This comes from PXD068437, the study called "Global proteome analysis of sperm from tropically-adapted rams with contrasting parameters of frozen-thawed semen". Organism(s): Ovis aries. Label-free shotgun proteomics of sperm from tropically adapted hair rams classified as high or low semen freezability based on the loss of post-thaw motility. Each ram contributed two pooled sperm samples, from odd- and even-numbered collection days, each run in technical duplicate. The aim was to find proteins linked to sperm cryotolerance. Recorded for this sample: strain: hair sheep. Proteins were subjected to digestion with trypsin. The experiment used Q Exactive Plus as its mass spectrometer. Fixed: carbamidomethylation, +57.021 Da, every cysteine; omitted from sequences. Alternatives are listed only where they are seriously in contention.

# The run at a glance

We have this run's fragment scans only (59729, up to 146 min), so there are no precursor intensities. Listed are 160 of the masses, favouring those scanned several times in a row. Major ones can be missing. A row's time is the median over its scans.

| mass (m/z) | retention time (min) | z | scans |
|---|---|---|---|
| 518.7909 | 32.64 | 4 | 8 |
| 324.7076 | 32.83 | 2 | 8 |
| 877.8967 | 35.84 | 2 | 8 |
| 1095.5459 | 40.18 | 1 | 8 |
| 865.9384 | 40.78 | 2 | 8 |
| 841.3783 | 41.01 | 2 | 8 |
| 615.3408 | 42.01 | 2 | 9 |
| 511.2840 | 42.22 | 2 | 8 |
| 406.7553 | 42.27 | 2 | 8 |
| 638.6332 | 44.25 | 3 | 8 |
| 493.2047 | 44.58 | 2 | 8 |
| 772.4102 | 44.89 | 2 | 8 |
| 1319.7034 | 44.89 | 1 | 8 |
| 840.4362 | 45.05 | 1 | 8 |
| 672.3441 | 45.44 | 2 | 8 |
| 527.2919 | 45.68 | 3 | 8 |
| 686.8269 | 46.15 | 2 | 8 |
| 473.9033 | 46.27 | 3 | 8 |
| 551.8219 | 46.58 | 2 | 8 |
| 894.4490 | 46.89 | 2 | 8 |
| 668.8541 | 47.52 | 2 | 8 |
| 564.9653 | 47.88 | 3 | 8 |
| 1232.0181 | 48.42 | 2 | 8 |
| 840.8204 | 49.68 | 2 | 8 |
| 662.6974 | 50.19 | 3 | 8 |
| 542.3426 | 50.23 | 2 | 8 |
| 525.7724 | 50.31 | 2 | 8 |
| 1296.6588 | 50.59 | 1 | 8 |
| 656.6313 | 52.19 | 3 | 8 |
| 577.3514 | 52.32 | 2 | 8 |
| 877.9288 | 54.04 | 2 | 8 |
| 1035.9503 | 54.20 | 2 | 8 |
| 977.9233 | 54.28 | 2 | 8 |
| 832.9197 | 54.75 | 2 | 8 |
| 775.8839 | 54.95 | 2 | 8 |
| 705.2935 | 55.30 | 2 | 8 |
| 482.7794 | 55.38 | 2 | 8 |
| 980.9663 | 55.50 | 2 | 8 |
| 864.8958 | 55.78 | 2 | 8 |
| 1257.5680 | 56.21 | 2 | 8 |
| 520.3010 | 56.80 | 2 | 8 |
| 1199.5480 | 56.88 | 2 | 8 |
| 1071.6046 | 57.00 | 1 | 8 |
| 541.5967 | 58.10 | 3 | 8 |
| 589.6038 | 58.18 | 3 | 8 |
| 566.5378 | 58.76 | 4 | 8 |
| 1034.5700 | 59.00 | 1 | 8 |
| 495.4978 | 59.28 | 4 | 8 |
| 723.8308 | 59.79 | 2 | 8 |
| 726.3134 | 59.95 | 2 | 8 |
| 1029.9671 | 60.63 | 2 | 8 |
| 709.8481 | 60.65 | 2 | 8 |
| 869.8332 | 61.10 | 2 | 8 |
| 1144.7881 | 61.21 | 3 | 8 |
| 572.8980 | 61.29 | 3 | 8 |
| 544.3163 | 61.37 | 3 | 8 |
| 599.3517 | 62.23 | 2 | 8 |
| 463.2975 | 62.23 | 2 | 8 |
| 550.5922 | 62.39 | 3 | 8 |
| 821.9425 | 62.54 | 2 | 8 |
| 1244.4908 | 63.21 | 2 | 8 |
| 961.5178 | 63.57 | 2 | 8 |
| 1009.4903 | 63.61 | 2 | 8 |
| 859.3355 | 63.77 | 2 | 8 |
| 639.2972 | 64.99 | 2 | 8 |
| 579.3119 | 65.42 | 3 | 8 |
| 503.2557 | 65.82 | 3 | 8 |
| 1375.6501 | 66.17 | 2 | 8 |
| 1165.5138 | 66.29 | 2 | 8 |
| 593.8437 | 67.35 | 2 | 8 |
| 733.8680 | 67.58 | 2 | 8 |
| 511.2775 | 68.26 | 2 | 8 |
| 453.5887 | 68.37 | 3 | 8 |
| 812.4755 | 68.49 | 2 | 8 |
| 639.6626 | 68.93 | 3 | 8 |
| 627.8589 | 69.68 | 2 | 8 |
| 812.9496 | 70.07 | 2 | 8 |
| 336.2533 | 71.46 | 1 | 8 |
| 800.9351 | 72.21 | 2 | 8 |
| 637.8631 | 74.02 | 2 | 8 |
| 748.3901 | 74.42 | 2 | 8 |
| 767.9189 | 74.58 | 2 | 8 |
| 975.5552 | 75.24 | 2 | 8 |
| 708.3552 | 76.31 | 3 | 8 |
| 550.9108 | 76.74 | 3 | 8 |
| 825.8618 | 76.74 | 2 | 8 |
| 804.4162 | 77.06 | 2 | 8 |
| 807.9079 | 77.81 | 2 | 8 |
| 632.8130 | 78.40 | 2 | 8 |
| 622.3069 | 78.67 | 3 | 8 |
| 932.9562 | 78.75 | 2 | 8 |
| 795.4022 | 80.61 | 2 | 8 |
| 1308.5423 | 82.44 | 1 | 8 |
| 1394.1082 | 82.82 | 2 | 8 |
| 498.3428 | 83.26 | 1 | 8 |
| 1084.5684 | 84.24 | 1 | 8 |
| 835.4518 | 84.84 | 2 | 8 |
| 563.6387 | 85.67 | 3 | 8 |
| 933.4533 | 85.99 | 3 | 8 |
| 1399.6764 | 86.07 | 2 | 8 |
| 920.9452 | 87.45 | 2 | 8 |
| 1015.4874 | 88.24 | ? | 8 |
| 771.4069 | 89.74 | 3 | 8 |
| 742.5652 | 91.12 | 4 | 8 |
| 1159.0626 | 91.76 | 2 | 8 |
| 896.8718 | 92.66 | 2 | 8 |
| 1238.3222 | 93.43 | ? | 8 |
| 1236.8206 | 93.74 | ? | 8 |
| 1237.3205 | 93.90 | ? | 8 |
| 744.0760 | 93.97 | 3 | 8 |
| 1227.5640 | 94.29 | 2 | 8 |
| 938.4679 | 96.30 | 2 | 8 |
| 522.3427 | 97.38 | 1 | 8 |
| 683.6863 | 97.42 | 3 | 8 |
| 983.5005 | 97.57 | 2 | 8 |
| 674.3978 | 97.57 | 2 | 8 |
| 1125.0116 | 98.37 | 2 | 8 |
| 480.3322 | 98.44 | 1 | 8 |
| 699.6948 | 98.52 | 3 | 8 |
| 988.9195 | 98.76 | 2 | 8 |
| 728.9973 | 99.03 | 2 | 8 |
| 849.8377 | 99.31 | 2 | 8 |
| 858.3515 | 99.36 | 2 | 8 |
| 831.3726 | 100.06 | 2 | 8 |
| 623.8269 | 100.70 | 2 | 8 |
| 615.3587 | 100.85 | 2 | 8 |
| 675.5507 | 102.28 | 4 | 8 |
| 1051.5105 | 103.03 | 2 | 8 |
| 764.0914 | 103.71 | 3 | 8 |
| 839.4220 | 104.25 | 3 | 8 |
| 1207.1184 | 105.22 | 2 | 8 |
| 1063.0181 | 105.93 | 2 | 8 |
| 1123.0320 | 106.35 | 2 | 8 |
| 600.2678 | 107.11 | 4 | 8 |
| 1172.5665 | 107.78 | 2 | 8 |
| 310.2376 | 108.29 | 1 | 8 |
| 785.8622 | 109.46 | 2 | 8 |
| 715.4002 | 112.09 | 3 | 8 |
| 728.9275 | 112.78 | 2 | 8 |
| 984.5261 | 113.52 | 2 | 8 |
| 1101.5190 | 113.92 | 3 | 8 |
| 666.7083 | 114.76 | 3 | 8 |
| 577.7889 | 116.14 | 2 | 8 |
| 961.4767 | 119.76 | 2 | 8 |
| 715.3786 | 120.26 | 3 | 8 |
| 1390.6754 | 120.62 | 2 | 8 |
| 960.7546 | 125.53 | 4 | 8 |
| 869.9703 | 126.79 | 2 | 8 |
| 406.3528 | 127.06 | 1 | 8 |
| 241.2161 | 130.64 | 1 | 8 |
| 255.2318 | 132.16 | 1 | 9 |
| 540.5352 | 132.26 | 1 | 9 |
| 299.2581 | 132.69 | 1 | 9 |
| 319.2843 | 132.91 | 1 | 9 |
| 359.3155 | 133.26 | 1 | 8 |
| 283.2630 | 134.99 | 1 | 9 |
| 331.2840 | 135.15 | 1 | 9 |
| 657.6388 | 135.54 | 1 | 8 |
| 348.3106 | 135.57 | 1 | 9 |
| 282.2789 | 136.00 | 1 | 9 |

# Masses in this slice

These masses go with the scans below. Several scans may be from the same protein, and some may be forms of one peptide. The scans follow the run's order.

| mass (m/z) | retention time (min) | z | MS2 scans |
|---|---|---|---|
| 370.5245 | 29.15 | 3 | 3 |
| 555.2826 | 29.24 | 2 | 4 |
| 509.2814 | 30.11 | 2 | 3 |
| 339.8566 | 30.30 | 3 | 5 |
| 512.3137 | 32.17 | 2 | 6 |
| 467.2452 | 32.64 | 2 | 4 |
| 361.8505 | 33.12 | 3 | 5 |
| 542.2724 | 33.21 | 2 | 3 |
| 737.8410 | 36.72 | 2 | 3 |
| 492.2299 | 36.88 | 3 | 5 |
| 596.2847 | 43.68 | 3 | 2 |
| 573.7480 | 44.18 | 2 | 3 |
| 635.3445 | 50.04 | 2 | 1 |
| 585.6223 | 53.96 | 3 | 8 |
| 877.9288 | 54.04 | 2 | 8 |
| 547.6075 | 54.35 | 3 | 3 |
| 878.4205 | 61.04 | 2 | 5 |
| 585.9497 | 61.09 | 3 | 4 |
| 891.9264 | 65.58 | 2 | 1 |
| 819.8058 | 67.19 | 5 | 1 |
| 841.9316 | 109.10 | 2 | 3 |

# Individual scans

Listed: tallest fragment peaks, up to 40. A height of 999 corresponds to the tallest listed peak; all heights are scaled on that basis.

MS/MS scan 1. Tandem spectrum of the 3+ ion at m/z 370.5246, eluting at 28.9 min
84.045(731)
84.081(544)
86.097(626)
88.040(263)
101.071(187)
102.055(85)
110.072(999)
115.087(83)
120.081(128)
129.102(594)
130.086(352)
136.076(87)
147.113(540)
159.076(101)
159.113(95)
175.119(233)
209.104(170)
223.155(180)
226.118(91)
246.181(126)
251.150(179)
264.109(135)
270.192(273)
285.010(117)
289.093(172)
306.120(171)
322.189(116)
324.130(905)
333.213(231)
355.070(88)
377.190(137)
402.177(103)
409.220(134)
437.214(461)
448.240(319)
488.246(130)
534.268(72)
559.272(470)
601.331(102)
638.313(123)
Matched peaks: y1 +K 147.113 | y2 +V 246.181 | y3 +S 333.213 | y4 +D 448.240 | b3 +N(deam)AH 324.130 | b4 +L 437.214 | b5 +P 534.268 | y1-H2O 129.102 | y1-NH3 130.086 | y5-NH3 559.272 | b3-H2O 306.120 | a1 88.040 | a2 159.076 | a4 409.220 | internal AH 209.104 | internal HL-CO 223.155 | internal PQ 226.118 | internal HL 251.150 | internal AHL 322.189 | imm Q-NH3 84.045 | imm K-NH3 84.081 | imm L/I 86.097 | imm Q 101.071 | imm H 110.072
Best candidate: N(deam)AHLPQDSVK [98%]

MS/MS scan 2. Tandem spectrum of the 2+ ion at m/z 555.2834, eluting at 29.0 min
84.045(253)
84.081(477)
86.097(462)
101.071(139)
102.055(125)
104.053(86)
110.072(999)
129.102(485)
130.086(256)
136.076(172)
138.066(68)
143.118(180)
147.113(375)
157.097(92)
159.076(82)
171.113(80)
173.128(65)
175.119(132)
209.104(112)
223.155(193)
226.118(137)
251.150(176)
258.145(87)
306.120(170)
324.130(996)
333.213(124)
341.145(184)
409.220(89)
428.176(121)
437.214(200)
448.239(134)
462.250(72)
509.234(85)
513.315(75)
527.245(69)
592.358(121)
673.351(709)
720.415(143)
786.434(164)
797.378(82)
The same neutral mass as scan 1, at another charge and at about the same time. The peaks in common include scan 1's b3, b4, y1, y3 and y4.
Matched peaks: y1 +K 147.113 | y3 +SV 333.213 | y4 +D 448.239 | y6 +PQ 673.351 | y7 +L 786.434 | y8++ +H 462.250 | b3 +N(deam)AH 324.130 | b4 +L 437.214 | y1-H2O 129.102 | y1-NH3 130.086 | b3-H2O 306.120 | a2 159.076 | a4 409.220 | internal AH 209.104 | internal HL-CO 223.155 | internal PQ 226.118 | internal HL 251.150 | internal PQD 341.145 | internal PQDS 428.176 | internal PQDSV 527.245 | imm Q-NH3 84.045 | imm K-NH3 84.081 | imm L/I 86.097 | imm Q 101.071 | imm H 110.072
Best candidate: N(deam)AHLPQDSVK [98%]

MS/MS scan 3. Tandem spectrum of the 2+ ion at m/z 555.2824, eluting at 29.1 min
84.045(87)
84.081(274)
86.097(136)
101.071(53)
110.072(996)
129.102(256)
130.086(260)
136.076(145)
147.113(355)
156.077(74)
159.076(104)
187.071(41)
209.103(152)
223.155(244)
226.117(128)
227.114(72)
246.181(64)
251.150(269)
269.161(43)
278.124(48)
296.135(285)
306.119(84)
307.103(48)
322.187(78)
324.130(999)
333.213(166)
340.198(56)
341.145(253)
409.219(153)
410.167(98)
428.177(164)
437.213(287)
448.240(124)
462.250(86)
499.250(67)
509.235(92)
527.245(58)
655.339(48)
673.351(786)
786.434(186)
The same neutral mass as scan 1, at another charge and at about the same time. Shared peaks include that scan's b3, b4, y1, y2, y3 and y4.
Matched peaks: y1 +K 147.113 | y2 +V 246.181 | y3 +S 333.213 | y4 +D 448.240 | y6 +PQ 673.351 | y7 +L 786.434 | y8++ +H 462.250 | b2 +N(deam)A 187.071 | b3 +H 324.130 | b4 +L 437.213 | y1-H2O 129.102 | y1-NH3 130.086 | y6-H2O 655.339 | b3-H2O 306.119 | b3-NH3 307.103 | a2 159.076 | a3 296.135 | a4 409.219 | internal AH 209.103 | internal HL-CO 223.155 | internal PQ 226.117 | internal HL 251.150 | internal AHL 322.187 | internal PQD 341.145 | internal PQDS 428.177 | internal PQDSV 527.245 | imm Q-NH3 84.045 | imm K-NH3 84.081 | imm L/I 86.097 | imm Q 101.071 | imm H 110.072
Best candidate: N(deam)AHLPQDSVK [95%]

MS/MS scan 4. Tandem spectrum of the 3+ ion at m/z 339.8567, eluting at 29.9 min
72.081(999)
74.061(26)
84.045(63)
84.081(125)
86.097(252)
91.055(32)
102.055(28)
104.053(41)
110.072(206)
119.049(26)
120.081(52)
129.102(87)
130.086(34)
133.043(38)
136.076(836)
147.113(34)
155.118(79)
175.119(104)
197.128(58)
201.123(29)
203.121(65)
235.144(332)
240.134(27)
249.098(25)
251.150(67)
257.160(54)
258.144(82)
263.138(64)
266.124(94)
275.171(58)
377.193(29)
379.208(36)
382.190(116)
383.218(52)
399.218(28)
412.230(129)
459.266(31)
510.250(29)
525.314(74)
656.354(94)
Matched peaks: y1 +K 147.113 | y1++ 74.061 | y2 +Q 275.171 | y3 +H 412.230 | y4 +L 525.314 | y5 +M 656.354 | b2 +VY 263.138 | y1-H2O 129.102 | y1-NH3 130.086 | y2-H2O 257.160 | y2-NH3 258.144 | a2 235.144 | internal LH 251.150 | internal HQ 266.124 | internal LHQ 379.208 | internal MLH 382.190 | internal MLHQ 510.250 | imm V 72.081 | imm Q-NH3 84.045 | imm K-NH3 84.081 | imm L/I 86.097 | imm M 104.053 | imm H 110.072 | imm Y 136.076
Best candidate: VYVMLHQK [99%]

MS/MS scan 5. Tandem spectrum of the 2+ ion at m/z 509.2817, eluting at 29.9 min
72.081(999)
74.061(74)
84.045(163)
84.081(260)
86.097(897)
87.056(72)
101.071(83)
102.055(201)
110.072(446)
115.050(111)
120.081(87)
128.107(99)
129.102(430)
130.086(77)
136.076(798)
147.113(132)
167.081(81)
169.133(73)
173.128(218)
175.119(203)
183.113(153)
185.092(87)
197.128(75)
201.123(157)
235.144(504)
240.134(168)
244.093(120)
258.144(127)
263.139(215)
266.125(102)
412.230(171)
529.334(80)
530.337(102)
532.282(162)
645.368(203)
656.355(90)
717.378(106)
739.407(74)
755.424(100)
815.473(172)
The same neutral mass as scan 4, in a different charge state and at about the same time. The peaks in common include that scan's b2, y1, y3 and y5.
Matched peaks: y1 +K 147.113 | y3 +HQ 412.230 | y5 +ML 656.355 | y6 +V 755.424 | b2 +VY 263.139 | y1-H2O 129.102 | y1-NH3 130.086 | y2-NH3 258.144 | a2 235.144 | internal HQ 266.125 | imm V 72.081 | imm Q-NH3 84.045 | imm K-NH3 84.081 | imm L/I 86.097 | imm Q 101.071 | imm H 110.072 | imm Y 136.076
Best candidate: VYVMLHQK [99%]

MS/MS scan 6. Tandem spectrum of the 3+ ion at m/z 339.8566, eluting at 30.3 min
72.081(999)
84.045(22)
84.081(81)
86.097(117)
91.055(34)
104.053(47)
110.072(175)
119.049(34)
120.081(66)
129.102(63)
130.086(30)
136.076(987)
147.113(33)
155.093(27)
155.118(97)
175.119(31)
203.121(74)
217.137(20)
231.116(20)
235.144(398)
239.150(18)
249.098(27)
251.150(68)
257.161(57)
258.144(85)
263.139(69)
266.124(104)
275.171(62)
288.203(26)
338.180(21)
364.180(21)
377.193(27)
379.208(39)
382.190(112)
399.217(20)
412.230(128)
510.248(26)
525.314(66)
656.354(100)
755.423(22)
The same precursor as scan 4 and at about the same time. The peaks in common include that scan's b2, y1, y2, y3, y4 and y5.
Matched peaks: y1 +K 147.113 | y2 +Q 275.171 | y3 +H 412.230 | y4 +L 525.314 | y5 +M 656.354 | y6 +V 755.423 | b2 +VY 263.139 | y1-H2O 129.102 | y1-NH3 130.086 | y2-H2O 257.161 | y2-NH3 258.144 | a2 235.144 | internal VM-CO 203.121 | internal VM 231.116 | internal LH 251.150 | internal HQ 266.124 | internal LHQ 379.208 | internal MLH 382.190 | internal MLHQ 510.248 | imm V 72.081 | imm Q-NH3 84.045 | imm K-NH3 84.081 | imm L/I 86.097 | imm M 104.053 | imm H 110.072 | imm Y 136.076
Best candidate: VYVMLHQK [99%]

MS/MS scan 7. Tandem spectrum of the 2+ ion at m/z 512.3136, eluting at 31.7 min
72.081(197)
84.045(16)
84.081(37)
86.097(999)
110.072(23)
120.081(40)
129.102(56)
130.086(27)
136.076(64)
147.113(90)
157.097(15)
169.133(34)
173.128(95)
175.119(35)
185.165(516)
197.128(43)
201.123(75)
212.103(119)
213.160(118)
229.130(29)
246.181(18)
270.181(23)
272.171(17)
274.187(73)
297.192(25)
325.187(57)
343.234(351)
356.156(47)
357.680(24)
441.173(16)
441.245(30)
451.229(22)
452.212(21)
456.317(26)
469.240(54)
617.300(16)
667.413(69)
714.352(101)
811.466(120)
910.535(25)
Matched peaks: y1 +K 147.113 | y2 +V 246.181 | y3 +P 343.234 | y4 +I 456.317 | y6 +PN 667.413 | y8 +GS 811.466 | y9 +V 910.535 | b2 +IV 213.160 | b3 +G 270.181 | y1-H2O 129.102 | y1-NH3 130.086 | a2 185.165 | internal VG 157.097 | internal PV-CO 169.133 | internal PV 197.128 | internal PN 212.103 | internal PNI 325.187 | internal GSPN 356.156 | imm V 72.081 | imm K-NH3 84.081 | imm L/I 86.097
Best candidate: IVGSPNIPVK [99%]

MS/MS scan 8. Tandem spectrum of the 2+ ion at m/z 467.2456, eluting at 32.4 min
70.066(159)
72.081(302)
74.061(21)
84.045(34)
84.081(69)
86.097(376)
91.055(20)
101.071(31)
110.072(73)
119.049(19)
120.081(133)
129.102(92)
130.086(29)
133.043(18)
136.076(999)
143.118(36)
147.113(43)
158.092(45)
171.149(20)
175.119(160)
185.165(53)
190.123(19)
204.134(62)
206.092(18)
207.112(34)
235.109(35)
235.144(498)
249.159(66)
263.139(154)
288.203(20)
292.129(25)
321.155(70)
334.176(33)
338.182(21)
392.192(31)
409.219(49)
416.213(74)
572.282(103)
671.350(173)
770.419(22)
Matched peaks: y1 +R 175.119 | y2 +Y 338.182 | y3 +A 409.219 | y4 +Y 572.282 | y5 +V 671.350 | y6 +V 770.419 | b2 +YV 263.139 | y1-NH3 158.092 | y2-NH3 321.155 | y3-NH3 392.192 | a2 235.144 | internal YA-CO 207.112 | internal YA 235.109 | internal VYA 334.176 | imm V 72.081 | imm Y 136.076
Best candidate: YVVYAYR [99%]

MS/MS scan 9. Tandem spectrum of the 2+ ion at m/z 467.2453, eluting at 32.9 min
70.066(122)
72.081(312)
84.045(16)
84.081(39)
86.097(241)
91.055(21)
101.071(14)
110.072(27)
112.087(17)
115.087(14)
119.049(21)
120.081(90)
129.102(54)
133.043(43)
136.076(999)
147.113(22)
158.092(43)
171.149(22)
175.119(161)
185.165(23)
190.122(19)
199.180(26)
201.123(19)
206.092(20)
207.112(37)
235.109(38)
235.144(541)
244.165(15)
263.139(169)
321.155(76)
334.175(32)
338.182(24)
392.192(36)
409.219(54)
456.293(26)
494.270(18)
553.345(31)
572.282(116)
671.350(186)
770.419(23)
The same precursor as scan 8. Recurring here: that scan's b2, y1, y2, y3, y4, y5 and y6.
Matched peaks: y1 +R 175.119 | y2 +Y 338.182 | y3 +A 409.219 | y4 +Y 572.282 | y5 +V 671.350 | y6 +V 770.419 | b2 +YV 263.139 | y1-NH3 158.092 | y2-NH3 321.155 | y3-NH3 392.192 | a2 235.144 | internal YA-CO 207.112 | internal YA 235.109 | internal VYA 334.175 | imm V 72.081 | imm R-NH3 112.087 | imm Y 136.076
Best candidate: YVVYAYR [99%]

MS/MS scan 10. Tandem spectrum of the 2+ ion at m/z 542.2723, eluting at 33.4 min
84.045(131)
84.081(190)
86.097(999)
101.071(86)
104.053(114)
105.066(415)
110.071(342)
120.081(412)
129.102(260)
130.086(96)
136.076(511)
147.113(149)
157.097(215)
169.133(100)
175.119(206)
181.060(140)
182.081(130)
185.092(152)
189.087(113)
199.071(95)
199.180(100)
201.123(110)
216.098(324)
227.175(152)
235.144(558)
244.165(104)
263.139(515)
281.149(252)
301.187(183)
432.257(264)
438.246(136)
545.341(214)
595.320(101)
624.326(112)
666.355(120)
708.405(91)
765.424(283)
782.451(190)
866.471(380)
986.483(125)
Matched peaks: y1 +K 147.113 | y2 +P 244.165 | y3 +G 301.187 | y4 +H 438.246 | y5 +W 624.326 | y8 +SFQ 986.483 | b2 +PS 185.092 | y1-H2O 129.102 | y1-NH3 130.086 | a2 157.097 | imm Q-NH3 84.045 | imm K-NH3 84.081 | imm Q 101.071 | imm H 110.071 | imm F 120.081
Best candidate: PSFQWHGPK [98%]

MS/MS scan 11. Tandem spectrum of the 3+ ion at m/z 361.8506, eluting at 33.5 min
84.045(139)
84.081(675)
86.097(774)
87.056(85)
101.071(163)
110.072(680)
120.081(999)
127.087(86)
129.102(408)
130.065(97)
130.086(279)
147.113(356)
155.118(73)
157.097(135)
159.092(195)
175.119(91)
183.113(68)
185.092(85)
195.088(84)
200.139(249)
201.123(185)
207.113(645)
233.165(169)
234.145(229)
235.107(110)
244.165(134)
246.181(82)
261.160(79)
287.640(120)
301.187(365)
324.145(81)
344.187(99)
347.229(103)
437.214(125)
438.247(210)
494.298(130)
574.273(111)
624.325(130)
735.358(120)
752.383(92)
Same neutral mass as scan 10, at another charge and at about the same time. Recurring here: scan 10's b2, y1, y2, y3, y4 and y5.
Matched peaks: y1 +K 147.113 | y2 +P 244.165 | y3 +G 301.187 | y4 +H 438.247 | y5 +W 624.325 | y6 +Q 752.383 | b2 +PS 185.092 | y1-H2O 129.102 | y1-NH3 130.086 | y6-NH3 735.358 | a2 157.097 | internal HG 195.088 | internal SF-CO 207.113 | internal SF 235.107 | internal WH 324.145 | imm Q-NH3 84.045 | imm K-NH3 84.081 | imm Q 101.071 | imm H 110.072 | imm F 120.081 | imm W 159.092
Best candidate: PSFQWHGPK [99%]

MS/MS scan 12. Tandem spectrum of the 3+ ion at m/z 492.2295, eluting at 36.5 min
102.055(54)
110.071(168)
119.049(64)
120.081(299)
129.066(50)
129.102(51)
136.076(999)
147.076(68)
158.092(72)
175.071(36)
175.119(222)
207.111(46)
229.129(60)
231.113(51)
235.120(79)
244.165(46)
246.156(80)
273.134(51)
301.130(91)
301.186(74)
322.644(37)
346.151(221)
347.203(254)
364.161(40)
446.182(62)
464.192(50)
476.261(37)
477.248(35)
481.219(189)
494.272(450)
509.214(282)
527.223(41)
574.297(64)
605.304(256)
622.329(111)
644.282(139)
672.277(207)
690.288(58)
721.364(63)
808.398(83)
Matched peaks: y1 +R 175.119 | y2 +A 246.156 | y3 +T 347.203 | y4 +F 494.272 | y5 +Q 622.329 | b3 +EPH 364.161 | b4 +Y 527.223 | b5 +Y 690.288 | y1-NH3 158.092 | y2-NH3 229.129 | y4-H2O 476.261 | y4-NH3 477.248 | y5-NH3 605.304 | b3-H2O 346.151 | b4-H2O 509.214 | b5-H2O 672.277 | a1 102.055 | internal PH 235.120 | internal HY-CO 273.134 | internal HY 301.130 | internal HYY 464.192 | imm H 110.071 | imm F 120.081 | imm Y 136.076
Best candidate: EPHYYYQFTAR [99%]

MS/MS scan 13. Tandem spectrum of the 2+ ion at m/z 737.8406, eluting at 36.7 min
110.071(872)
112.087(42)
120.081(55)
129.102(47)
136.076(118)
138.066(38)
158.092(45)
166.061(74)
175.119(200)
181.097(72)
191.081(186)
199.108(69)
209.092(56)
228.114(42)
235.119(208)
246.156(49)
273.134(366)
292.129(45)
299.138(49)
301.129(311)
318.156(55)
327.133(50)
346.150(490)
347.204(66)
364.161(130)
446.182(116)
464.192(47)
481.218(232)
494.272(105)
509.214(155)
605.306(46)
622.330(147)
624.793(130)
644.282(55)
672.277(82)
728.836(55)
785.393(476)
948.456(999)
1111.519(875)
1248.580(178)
Same neutral mass as scan 12, at another charge and at about the same time. Recurring here: scan 12's b3, y1, y2, y3, y4 and y5.
Matched peaks: y1 +R 175.119 | y2 +A 246.156 | y3 +T 347.204 | y4 +F 494.272 | y5 +Q 622.330 | y6 +Y 785.393 | y7 +Y 948.456 | y8 +Y 1111.519 | y9 +H 1248.580 | y9++ 624.793 | b3 +EPH 364.161 | y1-NH3 158.092 | y5-NH3 605.306 | b2-H2O 209.092 | b3-H2O 346.150 | b4-H2O 509.214 | b5-H2O 672.277 | a2 199.108 | precursor-H2O++ 728.836 | internal PH 235.119 | internal HY-CO 273.134 | internal YQ 292.129 | internal YY-CO 299.138 | internal HY 301.129 | internal YY 327.133 | internal HYY 464.192 | imm H 110.071 | imm R-NH3 112.087 | imm F 120.081 | imm Y 136.076
Best candidate: EPHYYYQFTAR [99%]

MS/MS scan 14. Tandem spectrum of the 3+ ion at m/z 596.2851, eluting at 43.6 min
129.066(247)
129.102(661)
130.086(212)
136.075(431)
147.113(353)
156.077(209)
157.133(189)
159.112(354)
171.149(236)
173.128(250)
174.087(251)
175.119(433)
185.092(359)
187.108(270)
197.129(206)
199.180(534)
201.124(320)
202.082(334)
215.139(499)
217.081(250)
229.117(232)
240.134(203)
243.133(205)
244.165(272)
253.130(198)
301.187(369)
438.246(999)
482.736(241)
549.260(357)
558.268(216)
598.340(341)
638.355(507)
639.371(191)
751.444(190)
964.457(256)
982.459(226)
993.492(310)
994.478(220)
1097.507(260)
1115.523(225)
Matched peaks: y1 +K 147.113 | y2 +P 244.165 | y3 +G 301.187 | y4 +H 438.246 | y9 1115.523 | y9++ 558.268 | b2 +NS 202.082 | y1-H2O 129.102 | y1-NH3 130.086 | y9-H2O 1097.507 | y9-H2O++ 549.260 | a2 174.087
Best candidate: NSELIDPSFQW(diox)HGPK [35%]; alternatively anything else [65%]

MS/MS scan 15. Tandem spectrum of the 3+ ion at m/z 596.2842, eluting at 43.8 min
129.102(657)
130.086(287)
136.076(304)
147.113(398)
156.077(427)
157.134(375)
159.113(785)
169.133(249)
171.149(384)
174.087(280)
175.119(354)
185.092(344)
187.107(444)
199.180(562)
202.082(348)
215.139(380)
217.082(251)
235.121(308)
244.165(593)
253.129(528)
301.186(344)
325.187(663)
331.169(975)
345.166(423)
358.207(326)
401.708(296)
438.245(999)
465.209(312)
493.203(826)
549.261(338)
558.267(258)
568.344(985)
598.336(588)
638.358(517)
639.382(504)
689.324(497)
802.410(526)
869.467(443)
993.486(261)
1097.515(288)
Matched peaks: y1 +K 147.113 | y2 +P 244.165 | y3 +G 301.186 | y4 +H 438.245 | y9++ 558.267 | b2 +NS 202.082 | y1-H2O 129.102 | y1-NH3 130.086 | y9-H2O 1097.515 | y9-H2O++ 549.261 | a2 174.087
Best candidate: NSELIDPSFQW(diox)HGPK [35%]; alternatively anything else [65%]

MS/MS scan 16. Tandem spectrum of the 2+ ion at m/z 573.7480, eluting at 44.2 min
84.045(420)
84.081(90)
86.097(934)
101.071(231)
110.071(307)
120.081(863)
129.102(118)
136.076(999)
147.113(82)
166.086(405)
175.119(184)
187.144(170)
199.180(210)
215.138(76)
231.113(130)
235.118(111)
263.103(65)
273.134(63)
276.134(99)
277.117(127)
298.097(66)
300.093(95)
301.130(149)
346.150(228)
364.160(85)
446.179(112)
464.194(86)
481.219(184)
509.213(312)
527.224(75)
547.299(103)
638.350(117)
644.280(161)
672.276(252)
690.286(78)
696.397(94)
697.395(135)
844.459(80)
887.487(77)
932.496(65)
Against scan 12, this peptide measures about 328.19 Da lighter. Shared peaks include that scan's b3, b4 and b5. Shifted by that mass: that scan's y4 to 166.086 (y1 here).
Matched peaks: y1 +F 166.086 | b3 +EPH 364.160 | b4 +Y 527.224 | b5 +Y 690.286 | y2-H2O 276.134 | y2-NH3 277.117 | b3-H2O 346.150 | b4-H2O 509.213 | b5-H2O 672.276 | internal PH 235.118 | internal HY-CO 273.134 | internal HY 301.130 | internal HYY 464.194 | imm E-H2O 84.045 | imm Q 101.071 | imm H 110.071 | imm F 120.081 | imm Y 136.076
Best candidate: EPHYYYQF [98%]

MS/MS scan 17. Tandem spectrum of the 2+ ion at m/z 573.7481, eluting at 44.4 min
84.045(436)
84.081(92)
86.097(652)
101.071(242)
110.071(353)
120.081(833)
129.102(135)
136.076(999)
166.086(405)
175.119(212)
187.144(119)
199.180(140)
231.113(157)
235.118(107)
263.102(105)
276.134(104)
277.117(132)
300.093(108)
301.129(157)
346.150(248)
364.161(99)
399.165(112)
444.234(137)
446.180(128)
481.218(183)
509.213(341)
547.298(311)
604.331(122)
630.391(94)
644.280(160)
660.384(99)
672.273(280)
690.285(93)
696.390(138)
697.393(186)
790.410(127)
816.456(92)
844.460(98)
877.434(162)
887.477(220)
Same precursor as scan 16 and at about the same time. Shared peaks include that scan's b3, b5 and y1.
Matched peaks: y1 +F 166.086 | b3 +EPH 364.161 | b5 +YY 690.285 | y2-H2O 276.134 | y2-NH3 277.117 | b3-H2O 346.150 | b4-H2O 509.213 | b5-H2O 672.273 | internal PH 235.118 | internal HY 301.129 | imm E-H2O 84.045 | imm Q 101.071 | imm H 110.071 | imm F 120.081 | imm Y 136.076
Best candidate: EPHYYYQF [70%]; alternatively anything else [30%]

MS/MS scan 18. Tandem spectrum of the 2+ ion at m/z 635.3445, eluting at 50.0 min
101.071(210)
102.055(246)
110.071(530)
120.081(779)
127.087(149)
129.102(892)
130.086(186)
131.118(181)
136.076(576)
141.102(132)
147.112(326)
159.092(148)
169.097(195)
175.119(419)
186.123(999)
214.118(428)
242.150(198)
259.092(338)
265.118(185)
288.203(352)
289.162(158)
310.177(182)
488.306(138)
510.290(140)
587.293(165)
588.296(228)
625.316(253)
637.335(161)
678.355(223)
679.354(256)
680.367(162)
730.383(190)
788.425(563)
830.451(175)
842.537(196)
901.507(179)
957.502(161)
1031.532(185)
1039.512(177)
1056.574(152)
Matched peaks: y1 +K 147.112 | y2 +Y 310.177 | y4 +SL 510.290 | y6 +GY 730.383 | y8 +NL 957.502 | y9 +V 1056.574 | b2 +NV 214.118 | y1-H2O 129.102 | y1-NH3 130.086 | a2 186.123 | imm Y 136.076
Best candidate: NVVNLGYSLYK [99%]

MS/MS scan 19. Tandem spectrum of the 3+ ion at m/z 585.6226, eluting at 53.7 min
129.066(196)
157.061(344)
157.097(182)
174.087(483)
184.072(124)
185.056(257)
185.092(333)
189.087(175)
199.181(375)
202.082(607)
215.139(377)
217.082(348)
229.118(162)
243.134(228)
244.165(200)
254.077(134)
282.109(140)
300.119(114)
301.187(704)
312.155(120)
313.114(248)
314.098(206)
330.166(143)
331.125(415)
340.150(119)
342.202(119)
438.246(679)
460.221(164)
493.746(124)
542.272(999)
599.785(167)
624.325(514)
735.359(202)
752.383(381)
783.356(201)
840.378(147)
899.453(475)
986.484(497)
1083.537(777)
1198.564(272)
Relative to scan 10, the neutral mass is about 671.32 Da heavier. Shared peaks include scan 10's y2, y3, y4, y5 and y8.
Matched peaks: y2 +PK 244.165 | y3 +G 301.187 | y4 +H 438.246 | y5 +W 624.325 | y6 +Q 752.383 | y7 +F 899.453 | y8 +S 986.484 | y8++ 493.746 | y9 +P 1083.537 | y9++ 542.272 | y10 +D 1198.564 | y10++ 599.785 | b2 +NS 202.082 | b3 +E 331.125 | y6-NH3 735.359 | b2-H2O 184.072 | b2-NH3 185.056 | b3-H2O 313.114 | b3-NH3 314.098 | a2 174.087 | internal PS-CO 157.097 | internal PS 185.092 | internal SE-CO 189.087 | internal EL-CO 215.139 | internal SE 217.082 | internal ID 229.118 | internal EL 243.134 | internal DPS-H2O 282.109 | internal DPS 300.119 | internal SEL-H2O 312.155 | internal SEL 330.166 | internal LID 342.202 | internal PSFQ 460.221 | internal PSFQWH 783.356
Best candidate: NSELIDPSFQWHGPK [99%]

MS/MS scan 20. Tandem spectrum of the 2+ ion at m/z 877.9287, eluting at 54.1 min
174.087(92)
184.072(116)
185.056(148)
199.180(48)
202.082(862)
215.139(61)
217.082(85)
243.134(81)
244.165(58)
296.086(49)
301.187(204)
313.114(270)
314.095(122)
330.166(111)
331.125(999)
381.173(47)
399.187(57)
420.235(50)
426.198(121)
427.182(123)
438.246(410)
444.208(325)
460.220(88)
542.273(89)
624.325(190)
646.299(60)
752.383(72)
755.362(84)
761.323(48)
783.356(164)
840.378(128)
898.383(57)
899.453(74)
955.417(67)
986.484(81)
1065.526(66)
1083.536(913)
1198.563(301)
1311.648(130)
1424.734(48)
The same neutral mass as scan 19, in a different charge state and at about the same time. Recurring here: that scan's y4, y5, y6, y7, y8, y9, y9++ and y10.
Matched peaks: y2 +PK 244.165 | y3 +G 301.187 | y4 +H 438.246 | y5 +W 624.325 | y6 +Q 752.383 | y7 +F 899.453 | y8 +S 986.484 | y9 +P 1083.536 | y9++ 542.273 | y10 +D 1198.563 | y11 +I 1311.648 | y12 +L 1424.734 | b2 +NS 202.082 | b3 +E 331.125 | b4 +L 444.208 | y4-H2O 420.235 | y9-H2O 1065.526 | b2-H2O 184.072 | b2-NH3 185.056 | b3-H2O 313.114 | b3-NH3 314.095 | b4-H2O 426.198 | b4-NH3 427.182 | a2 174.087 | internal EL-CO 215.139 | internal SE 217.082 | internal EL 243.134 | internal SEL 330.166 | internal PSFQ 460.220 | internal PSFQW 646.299 | internal PSFQWH 783.356
Best candidate: NSELIDPSFQWHGPK [99%]

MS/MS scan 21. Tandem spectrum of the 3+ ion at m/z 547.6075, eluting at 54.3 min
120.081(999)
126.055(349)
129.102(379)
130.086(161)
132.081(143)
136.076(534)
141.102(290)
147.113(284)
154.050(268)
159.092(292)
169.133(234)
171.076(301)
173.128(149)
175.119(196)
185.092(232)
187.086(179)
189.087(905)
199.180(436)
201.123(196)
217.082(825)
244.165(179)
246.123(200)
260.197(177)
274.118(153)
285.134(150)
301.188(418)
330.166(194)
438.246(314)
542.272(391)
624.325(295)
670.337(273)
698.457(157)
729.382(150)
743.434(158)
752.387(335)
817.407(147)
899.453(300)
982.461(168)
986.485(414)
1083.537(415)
Compared with scan 20, this peptide measures about 114.04 Da lighter. Recurring here: scan 20's y3, y4, y5, y6, y7, y8, y9 and y9++. Moved by the same mass: that scan's b3 to 217.082 (b2 here), b4 to 330.166 (b3 here).
Matched peaks: y1 +K 147.113 | y2 +P 244.165 | y3 +G 301.188 | y4 +H 438.246 | y5 +W 624.325 | y6 +Q 752.387 | y7 +F 899.453 | y8 +S 986.485 | y9 +P 1083.537 | y9++ 542.272 | b2 +SE 217.082 | b3 +L 330.166 | y1-H2O 129.102 | y1-NH3 130.086 | a2 189.087 | internal PS 185.092 | imm F 120.081 | imm W 159.092
Best candidate: SELIDPSFQWHGPK [99%]

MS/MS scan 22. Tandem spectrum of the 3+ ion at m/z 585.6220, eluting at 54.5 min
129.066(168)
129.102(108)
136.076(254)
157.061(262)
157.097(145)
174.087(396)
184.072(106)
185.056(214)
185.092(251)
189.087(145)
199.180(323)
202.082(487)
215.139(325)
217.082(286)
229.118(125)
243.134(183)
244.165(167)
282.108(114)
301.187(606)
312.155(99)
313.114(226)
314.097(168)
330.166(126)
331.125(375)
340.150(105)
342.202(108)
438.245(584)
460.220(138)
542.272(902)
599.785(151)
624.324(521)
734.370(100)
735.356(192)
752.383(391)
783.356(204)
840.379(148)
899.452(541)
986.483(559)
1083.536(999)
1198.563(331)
Same neutral mass as scan 20, at another charge and at about the same time. The peaks in common include that scan's y4, y5, y6, y7, y8, y9, y9++ and y10.
Matched peaks: y2 +PK 244.165 | y3 +G 301.187 | y4 +H 438.245 | y5 +W 624.324 | y6 +Q 752.383 | y7 +F 899.452 | y8 +S 986.483 | y9 +P 1083.536 | y9++ 542.272 | y10 +D 1198.563 | y10++ 599.785 | b2 +NS 202.082 | b3 +E 331.125 | y1-H2O 129.102 | y6-NH3 735.356 | b2-H2O 184.072 | b2-NH3 185.056 | b3-H2O 313.114 | b3-NH3 314.097 | a2 174.087 | internal PS-CO 157.097 | internal PS 185.092 | internal SE-CO 189.087 | internal EL-CO 215.139 | internal SE 217.082 | internal ID 229.118 | internal EL 243.134 | internal SEL-H2O 312.155 | internal SEL 330.166 | internal LID 342.202 | internal PSFQ 460.220 | internal PSFQWH 783.356
Best candidate: NSELIDPSFQWHGPK [99%]

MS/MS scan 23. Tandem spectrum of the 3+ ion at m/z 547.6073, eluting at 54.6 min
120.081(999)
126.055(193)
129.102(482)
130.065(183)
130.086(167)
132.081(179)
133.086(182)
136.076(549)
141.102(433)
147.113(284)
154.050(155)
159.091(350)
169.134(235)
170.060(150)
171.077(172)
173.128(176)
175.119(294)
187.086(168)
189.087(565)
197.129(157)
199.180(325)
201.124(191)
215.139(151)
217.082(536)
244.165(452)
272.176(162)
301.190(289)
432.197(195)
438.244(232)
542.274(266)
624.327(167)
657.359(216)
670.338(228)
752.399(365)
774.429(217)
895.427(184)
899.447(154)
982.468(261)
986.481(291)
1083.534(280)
Same precursor as scan 21 and at about the same time. The peaks in common include scan 21's y2, y3, y4, y5, y7, y8, y9 and y9++.
Matched peaks: y1 +K 147.113 | y2 +P 244.165 | y3 +G 301.190 | y4 +H 438.244 | y5 +W 624.327 | y7 +FQ 899.447 | y8 +S 986.481 | y9 +P 1083.534 | y9++ 542.274 | b2 +SE 217.082 | y1-H2O 129.102 | y1-NH3 130.086 | a2 189.087 | imm F 120.081 | imm W 159.091
Best candidate: SELIDPSFQWHGPK [99%]

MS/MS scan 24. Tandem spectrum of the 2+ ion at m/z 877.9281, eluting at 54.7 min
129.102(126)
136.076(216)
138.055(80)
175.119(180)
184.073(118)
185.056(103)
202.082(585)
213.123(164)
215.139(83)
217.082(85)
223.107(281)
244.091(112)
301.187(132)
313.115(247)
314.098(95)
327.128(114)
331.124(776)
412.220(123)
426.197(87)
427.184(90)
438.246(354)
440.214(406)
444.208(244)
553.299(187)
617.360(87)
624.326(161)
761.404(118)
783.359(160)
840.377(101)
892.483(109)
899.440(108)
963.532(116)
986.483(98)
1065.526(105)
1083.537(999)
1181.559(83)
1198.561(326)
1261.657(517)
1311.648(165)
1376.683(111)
The same precursor as scan 20. Shared peaks include that scan's b4, y3, y4, y5, y8, y9, y10 and y11.
Matched peaks: y3 +GPK 301.187 | y4 +H 438.246 | y5 +W 624.326 | y8 +SFQ 986.483 | y9 +P 1083.537 | y10 +D 1198.561 | y11 +I 1311.648 | b2 +NS 202.082 | b3 +E 331.124 | b4 +L 444.208 | y1-H2O 129.102 | y9-H2O 1065.526 | b2-H2O 184.073 | b2-NH3 185.056 | b3-H2O 313.115 | b3-NH3 314.098 | b4-H2O 426.197 | b4-NH3 427.184 | internal SE 217.082 | internal PSFQWH 783.359
Best candidate: NSELIDPSFQWHGPK [99%]

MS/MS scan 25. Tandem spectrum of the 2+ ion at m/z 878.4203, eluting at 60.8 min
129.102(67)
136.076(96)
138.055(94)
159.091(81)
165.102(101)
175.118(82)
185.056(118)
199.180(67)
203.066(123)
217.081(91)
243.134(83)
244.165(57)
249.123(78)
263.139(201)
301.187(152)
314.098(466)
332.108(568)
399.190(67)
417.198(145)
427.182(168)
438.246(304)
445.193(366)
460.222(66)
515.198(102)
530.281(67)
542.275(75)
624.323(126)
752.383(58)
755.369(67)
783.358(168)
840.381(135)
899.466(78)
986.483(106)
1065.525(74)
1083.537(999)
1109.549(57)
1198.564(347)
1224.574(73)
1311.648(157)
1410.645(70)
Relative to scan 19, the neutral mass is about 0.98 Da heavier. Shared peaks include that scan's y3, y4, y5, y6, y8, y9, y9++ and y10. Moved by the same mass: that scan's b2 to 203.066, b3 to 332.108.
Matched peaks: y2 +PK 244.165 | y3 +G 301.187 | y4 +H 438.246 | y5 +W 624.323 | y6 +Q 752.383 | y8 +SF 986.483 | y9 +P 1083.537 | y9++ 542.275 | y10 +D 1198.564 | y11 +I 1311.648 | b2 +N(deam)S 203.066 | b3 +E 332.108 | b4 +L 445.193 | y1-H2O 129.102 | y9-H2O 1065.525 | b2-H2O 185.056 | b3-H2O 314.098 | b4-H2O 427.182 | a4 417.198 | internal SE 217.081 | internal EL 243.134 | internal PSFQ 460.222 | internal PSFQWH 783.358 | imm W 159.091
Best candidate: N(deam)SELIDPSFQWHGPK [98%]

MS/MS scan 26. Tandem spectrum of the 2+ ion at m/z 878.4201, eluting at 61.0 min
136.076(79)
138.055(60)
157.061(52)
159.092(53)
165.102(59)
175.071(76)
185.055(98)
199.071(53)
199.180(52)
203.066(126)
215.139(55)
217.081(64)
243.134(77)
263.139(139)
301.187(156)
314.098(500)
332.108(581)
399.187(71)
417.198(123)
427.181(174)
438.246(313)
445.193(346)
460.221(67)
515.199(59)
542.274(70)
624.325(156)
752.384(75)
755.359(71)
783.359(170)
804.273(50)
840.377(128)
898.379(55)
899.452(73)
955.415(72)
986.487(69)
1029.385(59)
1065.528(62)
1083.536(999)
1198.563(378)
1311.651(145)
The same precursor as scan 25 and at about the same time. Shared peaks include scan 25's y4, y5, y6, y8, y9, y9++, y10 and y11.
Matched peaks: y3 +GPK 301.187 | y4 +H 438.246 | y5 +W 624.325 | y6 +Q 752.384 | y7 +F 899.452 | y8 +S 986.487 | y9 +P 1083.536 | y9++ 542.274 | y10 +D 1198.563 | y11 +I 1311.651 | b2 +N(deam)S 203.066 | b3 +E 332.108 | b4 +L 445.193 | y9-H2O 1065.528 | b2-H2O 185.055 | b3-H2O 314.098 | b4-H2O 427.181 | a2 175.071 | a4 417.198 | internal SE-H2O 199.071 | internal EL-CO 215.139 | internal SE 217.081 | internal EL 243.134 | internal PSFQ 460.221 | internal PSFQWH 783.359 | imm W 159.092
Best candidate: N(deam)SELIDPSFQWHGPK [98%]

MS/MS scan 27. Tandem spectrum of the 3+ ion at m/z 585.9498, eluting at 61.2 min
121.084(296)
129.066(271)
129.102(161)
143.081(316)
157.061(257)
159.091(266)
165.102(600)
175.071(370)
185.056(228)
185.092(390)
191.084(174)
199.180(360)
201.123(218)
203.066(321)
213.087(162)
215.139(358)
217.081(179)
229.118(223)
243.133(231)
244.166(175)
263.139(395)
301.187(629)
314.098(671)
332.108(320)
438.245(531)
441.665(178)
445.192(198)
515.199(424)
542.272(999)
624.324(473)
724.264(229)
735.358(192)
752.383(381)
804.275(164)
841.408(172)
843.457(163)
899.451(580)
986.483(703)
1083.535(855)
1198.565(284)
The same neutral mass as scan 25, in a different charge state and at about the same time. Shared peaks include scan 25's y3, y4, y5, y6, y8, y9, y9++ and y10.
Matched peaks: y2 +PK 244.166 | y3 +G 301.187 | y4 +H 438.245 | y5 +W 624.324 | y6 +Q 752.383 | y7 +F 899.451 | y8 +S 986.483 | y9 +P 1083.535 | y9++ 542.272 | y10 +D 1198.565 | b2 +N(deam)S 203.066 | b3 +E 332.108 | b4 +L 445.192 | y1-H2O 129.102 | y6-NH3 735.358 | b2-H2O 185.056 | b3-H2O 314.098 | a2 175.071 | internal PS 185.092 | internal ID-CO 201.123 | internal DP 213.087 | internal EL-CO 215.139 | internal SE 217.081 | internal ID 229.118 | internal EL 243.133 | imm W 159.091
Best candidate: N(deam)SELIDPSFQWHGPK [98%]

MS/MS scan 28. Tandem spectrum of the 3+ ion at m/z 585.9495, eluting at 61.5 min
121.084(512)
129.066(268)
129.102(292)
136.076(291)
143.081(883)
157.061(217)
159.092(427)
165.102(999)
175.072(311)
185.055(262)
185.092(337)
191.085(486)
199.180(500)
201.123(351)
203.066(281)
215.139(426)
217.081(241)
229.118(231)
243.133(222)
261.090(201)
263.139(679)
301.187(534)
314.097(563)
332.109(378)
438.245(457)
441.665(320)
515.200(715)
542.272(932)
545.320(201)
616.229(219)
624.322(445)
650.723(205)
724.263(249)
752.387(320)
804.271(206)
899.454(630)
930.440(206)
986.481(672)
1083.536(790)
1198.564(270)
Same neutral mass as scan 25, at another charge. Recurring here: scan 25's y3, y4, y5, y6, y8, y9, y9++ and y10.
Matched peaks: y3 +GPK 301.187 | y4 +H 438.245 | y5 +W 624.322 | y6 +Q 752.387 | y7 +F 899.454 | y8 +S 986.481 | y9 +P 1083.536 | y9++ 542.272 | y10 +D 1198.564 | b2 +N(deam)S 203.066 | b3 +E 332.109 | y1-H2O 129.102 | b2-H2O 185.055 | b3-H2O 314.097 | a2 175.072 | internal PS 185.092 | internal ID-CO 201.123 | internal EL-CO 215.139 | internal SE 217.081 | internal ID 229.118 | internal EL 243.133 | imm W 159.092
Best candidate: N(deam)SELIDPSFQWHGPK [98%]

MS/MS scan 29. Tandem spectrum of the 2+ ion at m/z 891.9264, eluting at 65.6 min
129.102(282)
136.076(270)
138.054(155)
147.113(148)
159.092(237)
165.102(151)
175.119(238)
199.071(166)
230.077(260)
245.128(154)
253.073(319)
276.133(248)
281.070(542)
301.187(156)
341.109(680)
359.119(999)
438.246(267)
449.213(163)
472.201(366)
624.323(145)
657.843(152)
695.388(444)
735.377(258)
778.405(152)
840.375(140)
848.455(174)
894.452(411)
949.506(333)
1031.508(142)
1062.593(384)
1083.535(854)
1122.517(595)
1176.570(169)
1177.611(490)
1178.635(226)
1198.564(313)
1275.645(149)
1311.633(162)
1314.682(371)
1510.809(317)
Compared with scan 19, the neutral mass is about 27.99 Da heavier. The peaks in common include scan 19's y3, y4, y5, y9 and y10. Shifted by that mass: that scan's b2 to 230.077, b3 to 359.119.
Matched peaks: y1 +K 147.113 | y3 +GP 301.187 | y4 +H 438.246 | y5 +W 624.323 | y9 1083.535 | y10 +D 1198.564 | b2 +NS(fo) 230.077 | b3 +E 359.119 | b4 +L 472.201 | y1-H2O 129.102 | b3-H2O 341.109 | imm W 159.092
Best candidate: NS(fo)ELIDPSFQWHGPK [70%]; alternatively (fo)-NSELIDPSFQWHGPK [15%]

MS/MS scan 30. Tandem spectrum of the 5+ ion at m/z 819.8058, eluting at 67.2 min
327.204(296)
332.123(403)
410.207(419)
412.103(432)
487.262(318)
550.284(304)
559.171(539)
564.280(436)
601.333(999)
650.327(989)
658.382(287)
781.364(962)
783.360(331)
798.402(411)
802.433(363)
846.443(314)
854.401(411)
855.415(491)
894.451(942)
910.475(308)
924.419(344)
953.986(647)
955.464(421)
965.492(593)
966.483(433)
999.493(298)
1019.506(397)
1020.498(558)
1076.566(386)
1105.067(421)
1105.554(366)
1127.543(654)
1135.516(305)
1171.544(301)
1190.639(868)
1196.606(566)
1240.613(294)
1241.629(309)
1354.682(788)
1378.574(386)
Matched peaks: y5 601.333 | y10 1190.639 | y14++ 802.433 | y16++ +ES 910.475 | y17++ +S 953.986 | y18++ +M 1019.506 | y22++ 1196.606 | y4-NH3 487.262 | y9-NH3 1076.566 | b3-H2O 332.123 | b8-H2O 955.464 | b18-H2O++ 1020.498
Best candidate: DSFPEQLRPDYQLNPSGIMSESVADKPVHQQPPYPK [60%]; alternatively anything else [40%]
Likely also present: SVGQYDNHGSFGELALMYNTPR [z=3] - y5 650.327 | y6 781.364 | y7 894.451 | y8 965.492 | b13 1378.574

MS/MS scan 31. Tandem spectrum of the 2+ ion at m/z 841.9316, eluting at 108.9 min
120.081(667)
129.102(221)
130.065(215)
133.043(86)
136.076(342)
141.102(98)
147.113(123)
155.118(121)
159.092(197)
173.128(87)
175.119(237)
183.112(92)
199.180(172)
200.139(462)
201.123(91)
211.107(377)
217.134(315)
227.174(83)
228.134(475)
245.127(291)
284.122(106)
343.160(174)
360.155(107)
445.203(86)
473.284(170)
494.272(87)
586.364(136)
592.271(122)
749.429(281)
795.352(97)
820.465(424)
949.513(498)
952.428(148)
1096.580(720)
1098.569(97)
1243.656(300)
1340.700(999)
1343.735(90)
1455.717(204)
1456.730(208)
Matched peaks: y1 +R 175.119 | y4 +NAL 473.284 | y5 +L 586.364 | y6 +Y 749.429 | y7 +A 820.465 | y8 +E 949.513 | y9 +F 1096.580 | y10 +F 1243.656 | y11 +P 1340.700 | y12 +D 1455.717 | b2 +NL 228.134 | b3 +D 343.160 | b2-NH3 211.107 | a2 200.139 | internal PF-CO 217.134 | internal PF 245.127 | internal DPF 360.155 | imm F 120.081 | imm Y 136.076 | y12 isotope 1456.730
Best candidate: NLDPFFEAYLNALR [99%]

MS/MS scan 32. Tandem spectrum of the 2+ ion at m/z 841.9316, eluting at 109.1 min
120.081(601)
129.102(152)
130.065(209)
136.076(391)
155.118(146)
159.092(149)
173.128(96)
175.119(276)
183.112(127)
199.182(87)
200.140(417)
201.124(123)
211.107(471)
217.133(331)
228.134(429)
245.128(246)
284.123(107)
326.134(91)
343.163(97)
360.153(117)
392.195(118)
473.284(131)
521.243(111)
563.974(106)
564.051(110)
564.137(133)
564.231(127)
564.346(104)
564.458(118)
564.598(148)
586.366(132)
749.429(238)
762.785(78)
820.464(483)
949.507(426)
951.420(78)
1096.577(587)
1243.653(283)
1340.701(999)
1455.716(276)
The same precursor as scan 31 and at about the same time. Shared peaks include scan 31's y5, y6, y7, y8, y9, y10, y11 and y12.
Matched peaks: y1 +R 175.119 | y4 +NAL 473.284 | y5 +L 586.366 | y6 +Y 749.429 | y7 +A 820.464 | y8 +E 949.507 | y9 +F 1096.577 | y10 +F 1243.653 | y11 +P 1340.701 | y12 +D 1455.716 | b2 +NL 228.134 | b3 +D 343.163 | b2-NH3 211.107 | b3-NH3 326.134 | a2 200.140 | internal PF-CO 217.133 | internal PF 245.128 | internal DPF 360.153 | internal PFF 392.195 | imm F 120.081 | imm Y 136.076
Best candidate: NLDPFFEAYLNALR [99%]

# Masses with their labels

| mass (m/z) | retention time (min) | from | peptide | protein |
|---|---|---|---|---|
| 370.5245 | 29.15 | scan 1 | N(deam)AHLPQDSVK | ZPBP |
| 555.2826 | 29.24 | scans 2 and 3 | N(deam)AHLPQDSVK | ZPBP |
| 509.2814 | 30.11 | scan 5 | VYVMLHQK | ZPBP |
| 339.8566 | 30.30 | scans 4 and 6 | VYVMLHQK | ZPBP |
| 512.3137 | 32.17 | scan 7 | IVGSPNIPVK | ZPBP |
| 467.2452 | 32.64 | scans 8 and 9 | YVVYAYR | ZPBP |
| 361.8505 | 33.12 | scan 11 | PSFQWHGPK | ZPBP |
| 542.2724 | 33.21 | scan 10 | PSFQWHGPK | ZPBP |
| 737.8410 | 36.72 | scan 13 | EPHYYYQFTAR | ZPBP |
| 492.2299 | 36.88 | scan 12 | EPHYYYQFTAR | ZPBP |
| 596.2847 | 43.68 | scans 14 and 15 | NSELIDPSFQW(diox)HGPK (only a guess) | ZPBP, if the peptide is right |
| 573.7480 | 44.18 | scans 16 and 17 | EPHYYYQF | ZPBP |
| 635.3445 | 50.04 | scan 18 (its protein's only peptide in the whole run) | NVVNLGYSLYK | UPAR/Ly6 domain-containing protein (A0A836D089) (rests on one peptide) |
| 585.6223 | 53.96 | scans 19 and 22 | NSELIDPSFQWHGPK | ZPBP |
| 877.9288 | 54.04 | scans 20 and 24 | NSELIDPSFQWHGPK | ZPBP |
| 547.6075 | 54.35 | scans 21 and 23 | SELIDPSFQWHGPK | ZPBP |
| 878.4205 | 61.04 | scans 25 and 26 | N(deam)SELIDPSFQWHGPK | ZPBP |
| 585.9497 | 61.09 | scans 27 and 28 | N(deam)SELIDPSFQWHGPK | ZPBP |
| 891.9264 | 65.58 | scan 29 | NS(fo)ELIDPSFQWHGPK (site uncertain) | ZPBP |
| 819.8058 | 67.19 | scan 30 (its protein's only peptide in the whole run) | DSFPEQLRPDYQLNPSGIMSESVADKPVHQQPPYPK (uncertain) | Uncharacterized protein (A0AC11D837), if the peptide is right (rests on one peptide) |
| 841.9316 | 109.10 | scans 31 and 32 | NLDPFFEAYLNALR | IF rod domain-containing protein (A0A836D501) |

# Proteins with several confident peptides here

- Scans 1, 2, 3, 4, 5, 6, 7, 8, 9, 10, 11, 12, 13, 16, 19, 20, 21, 22, 23, 24, 25, 26, 27, 28 and 29: 9 peptides of Zona pellucida binding protein (ZPBP, A0AC11BD33). These scans cover residues 52-79, 92-106 and 158-175 of its 350 residues. Scans 14, 15 and 17 may belong here too.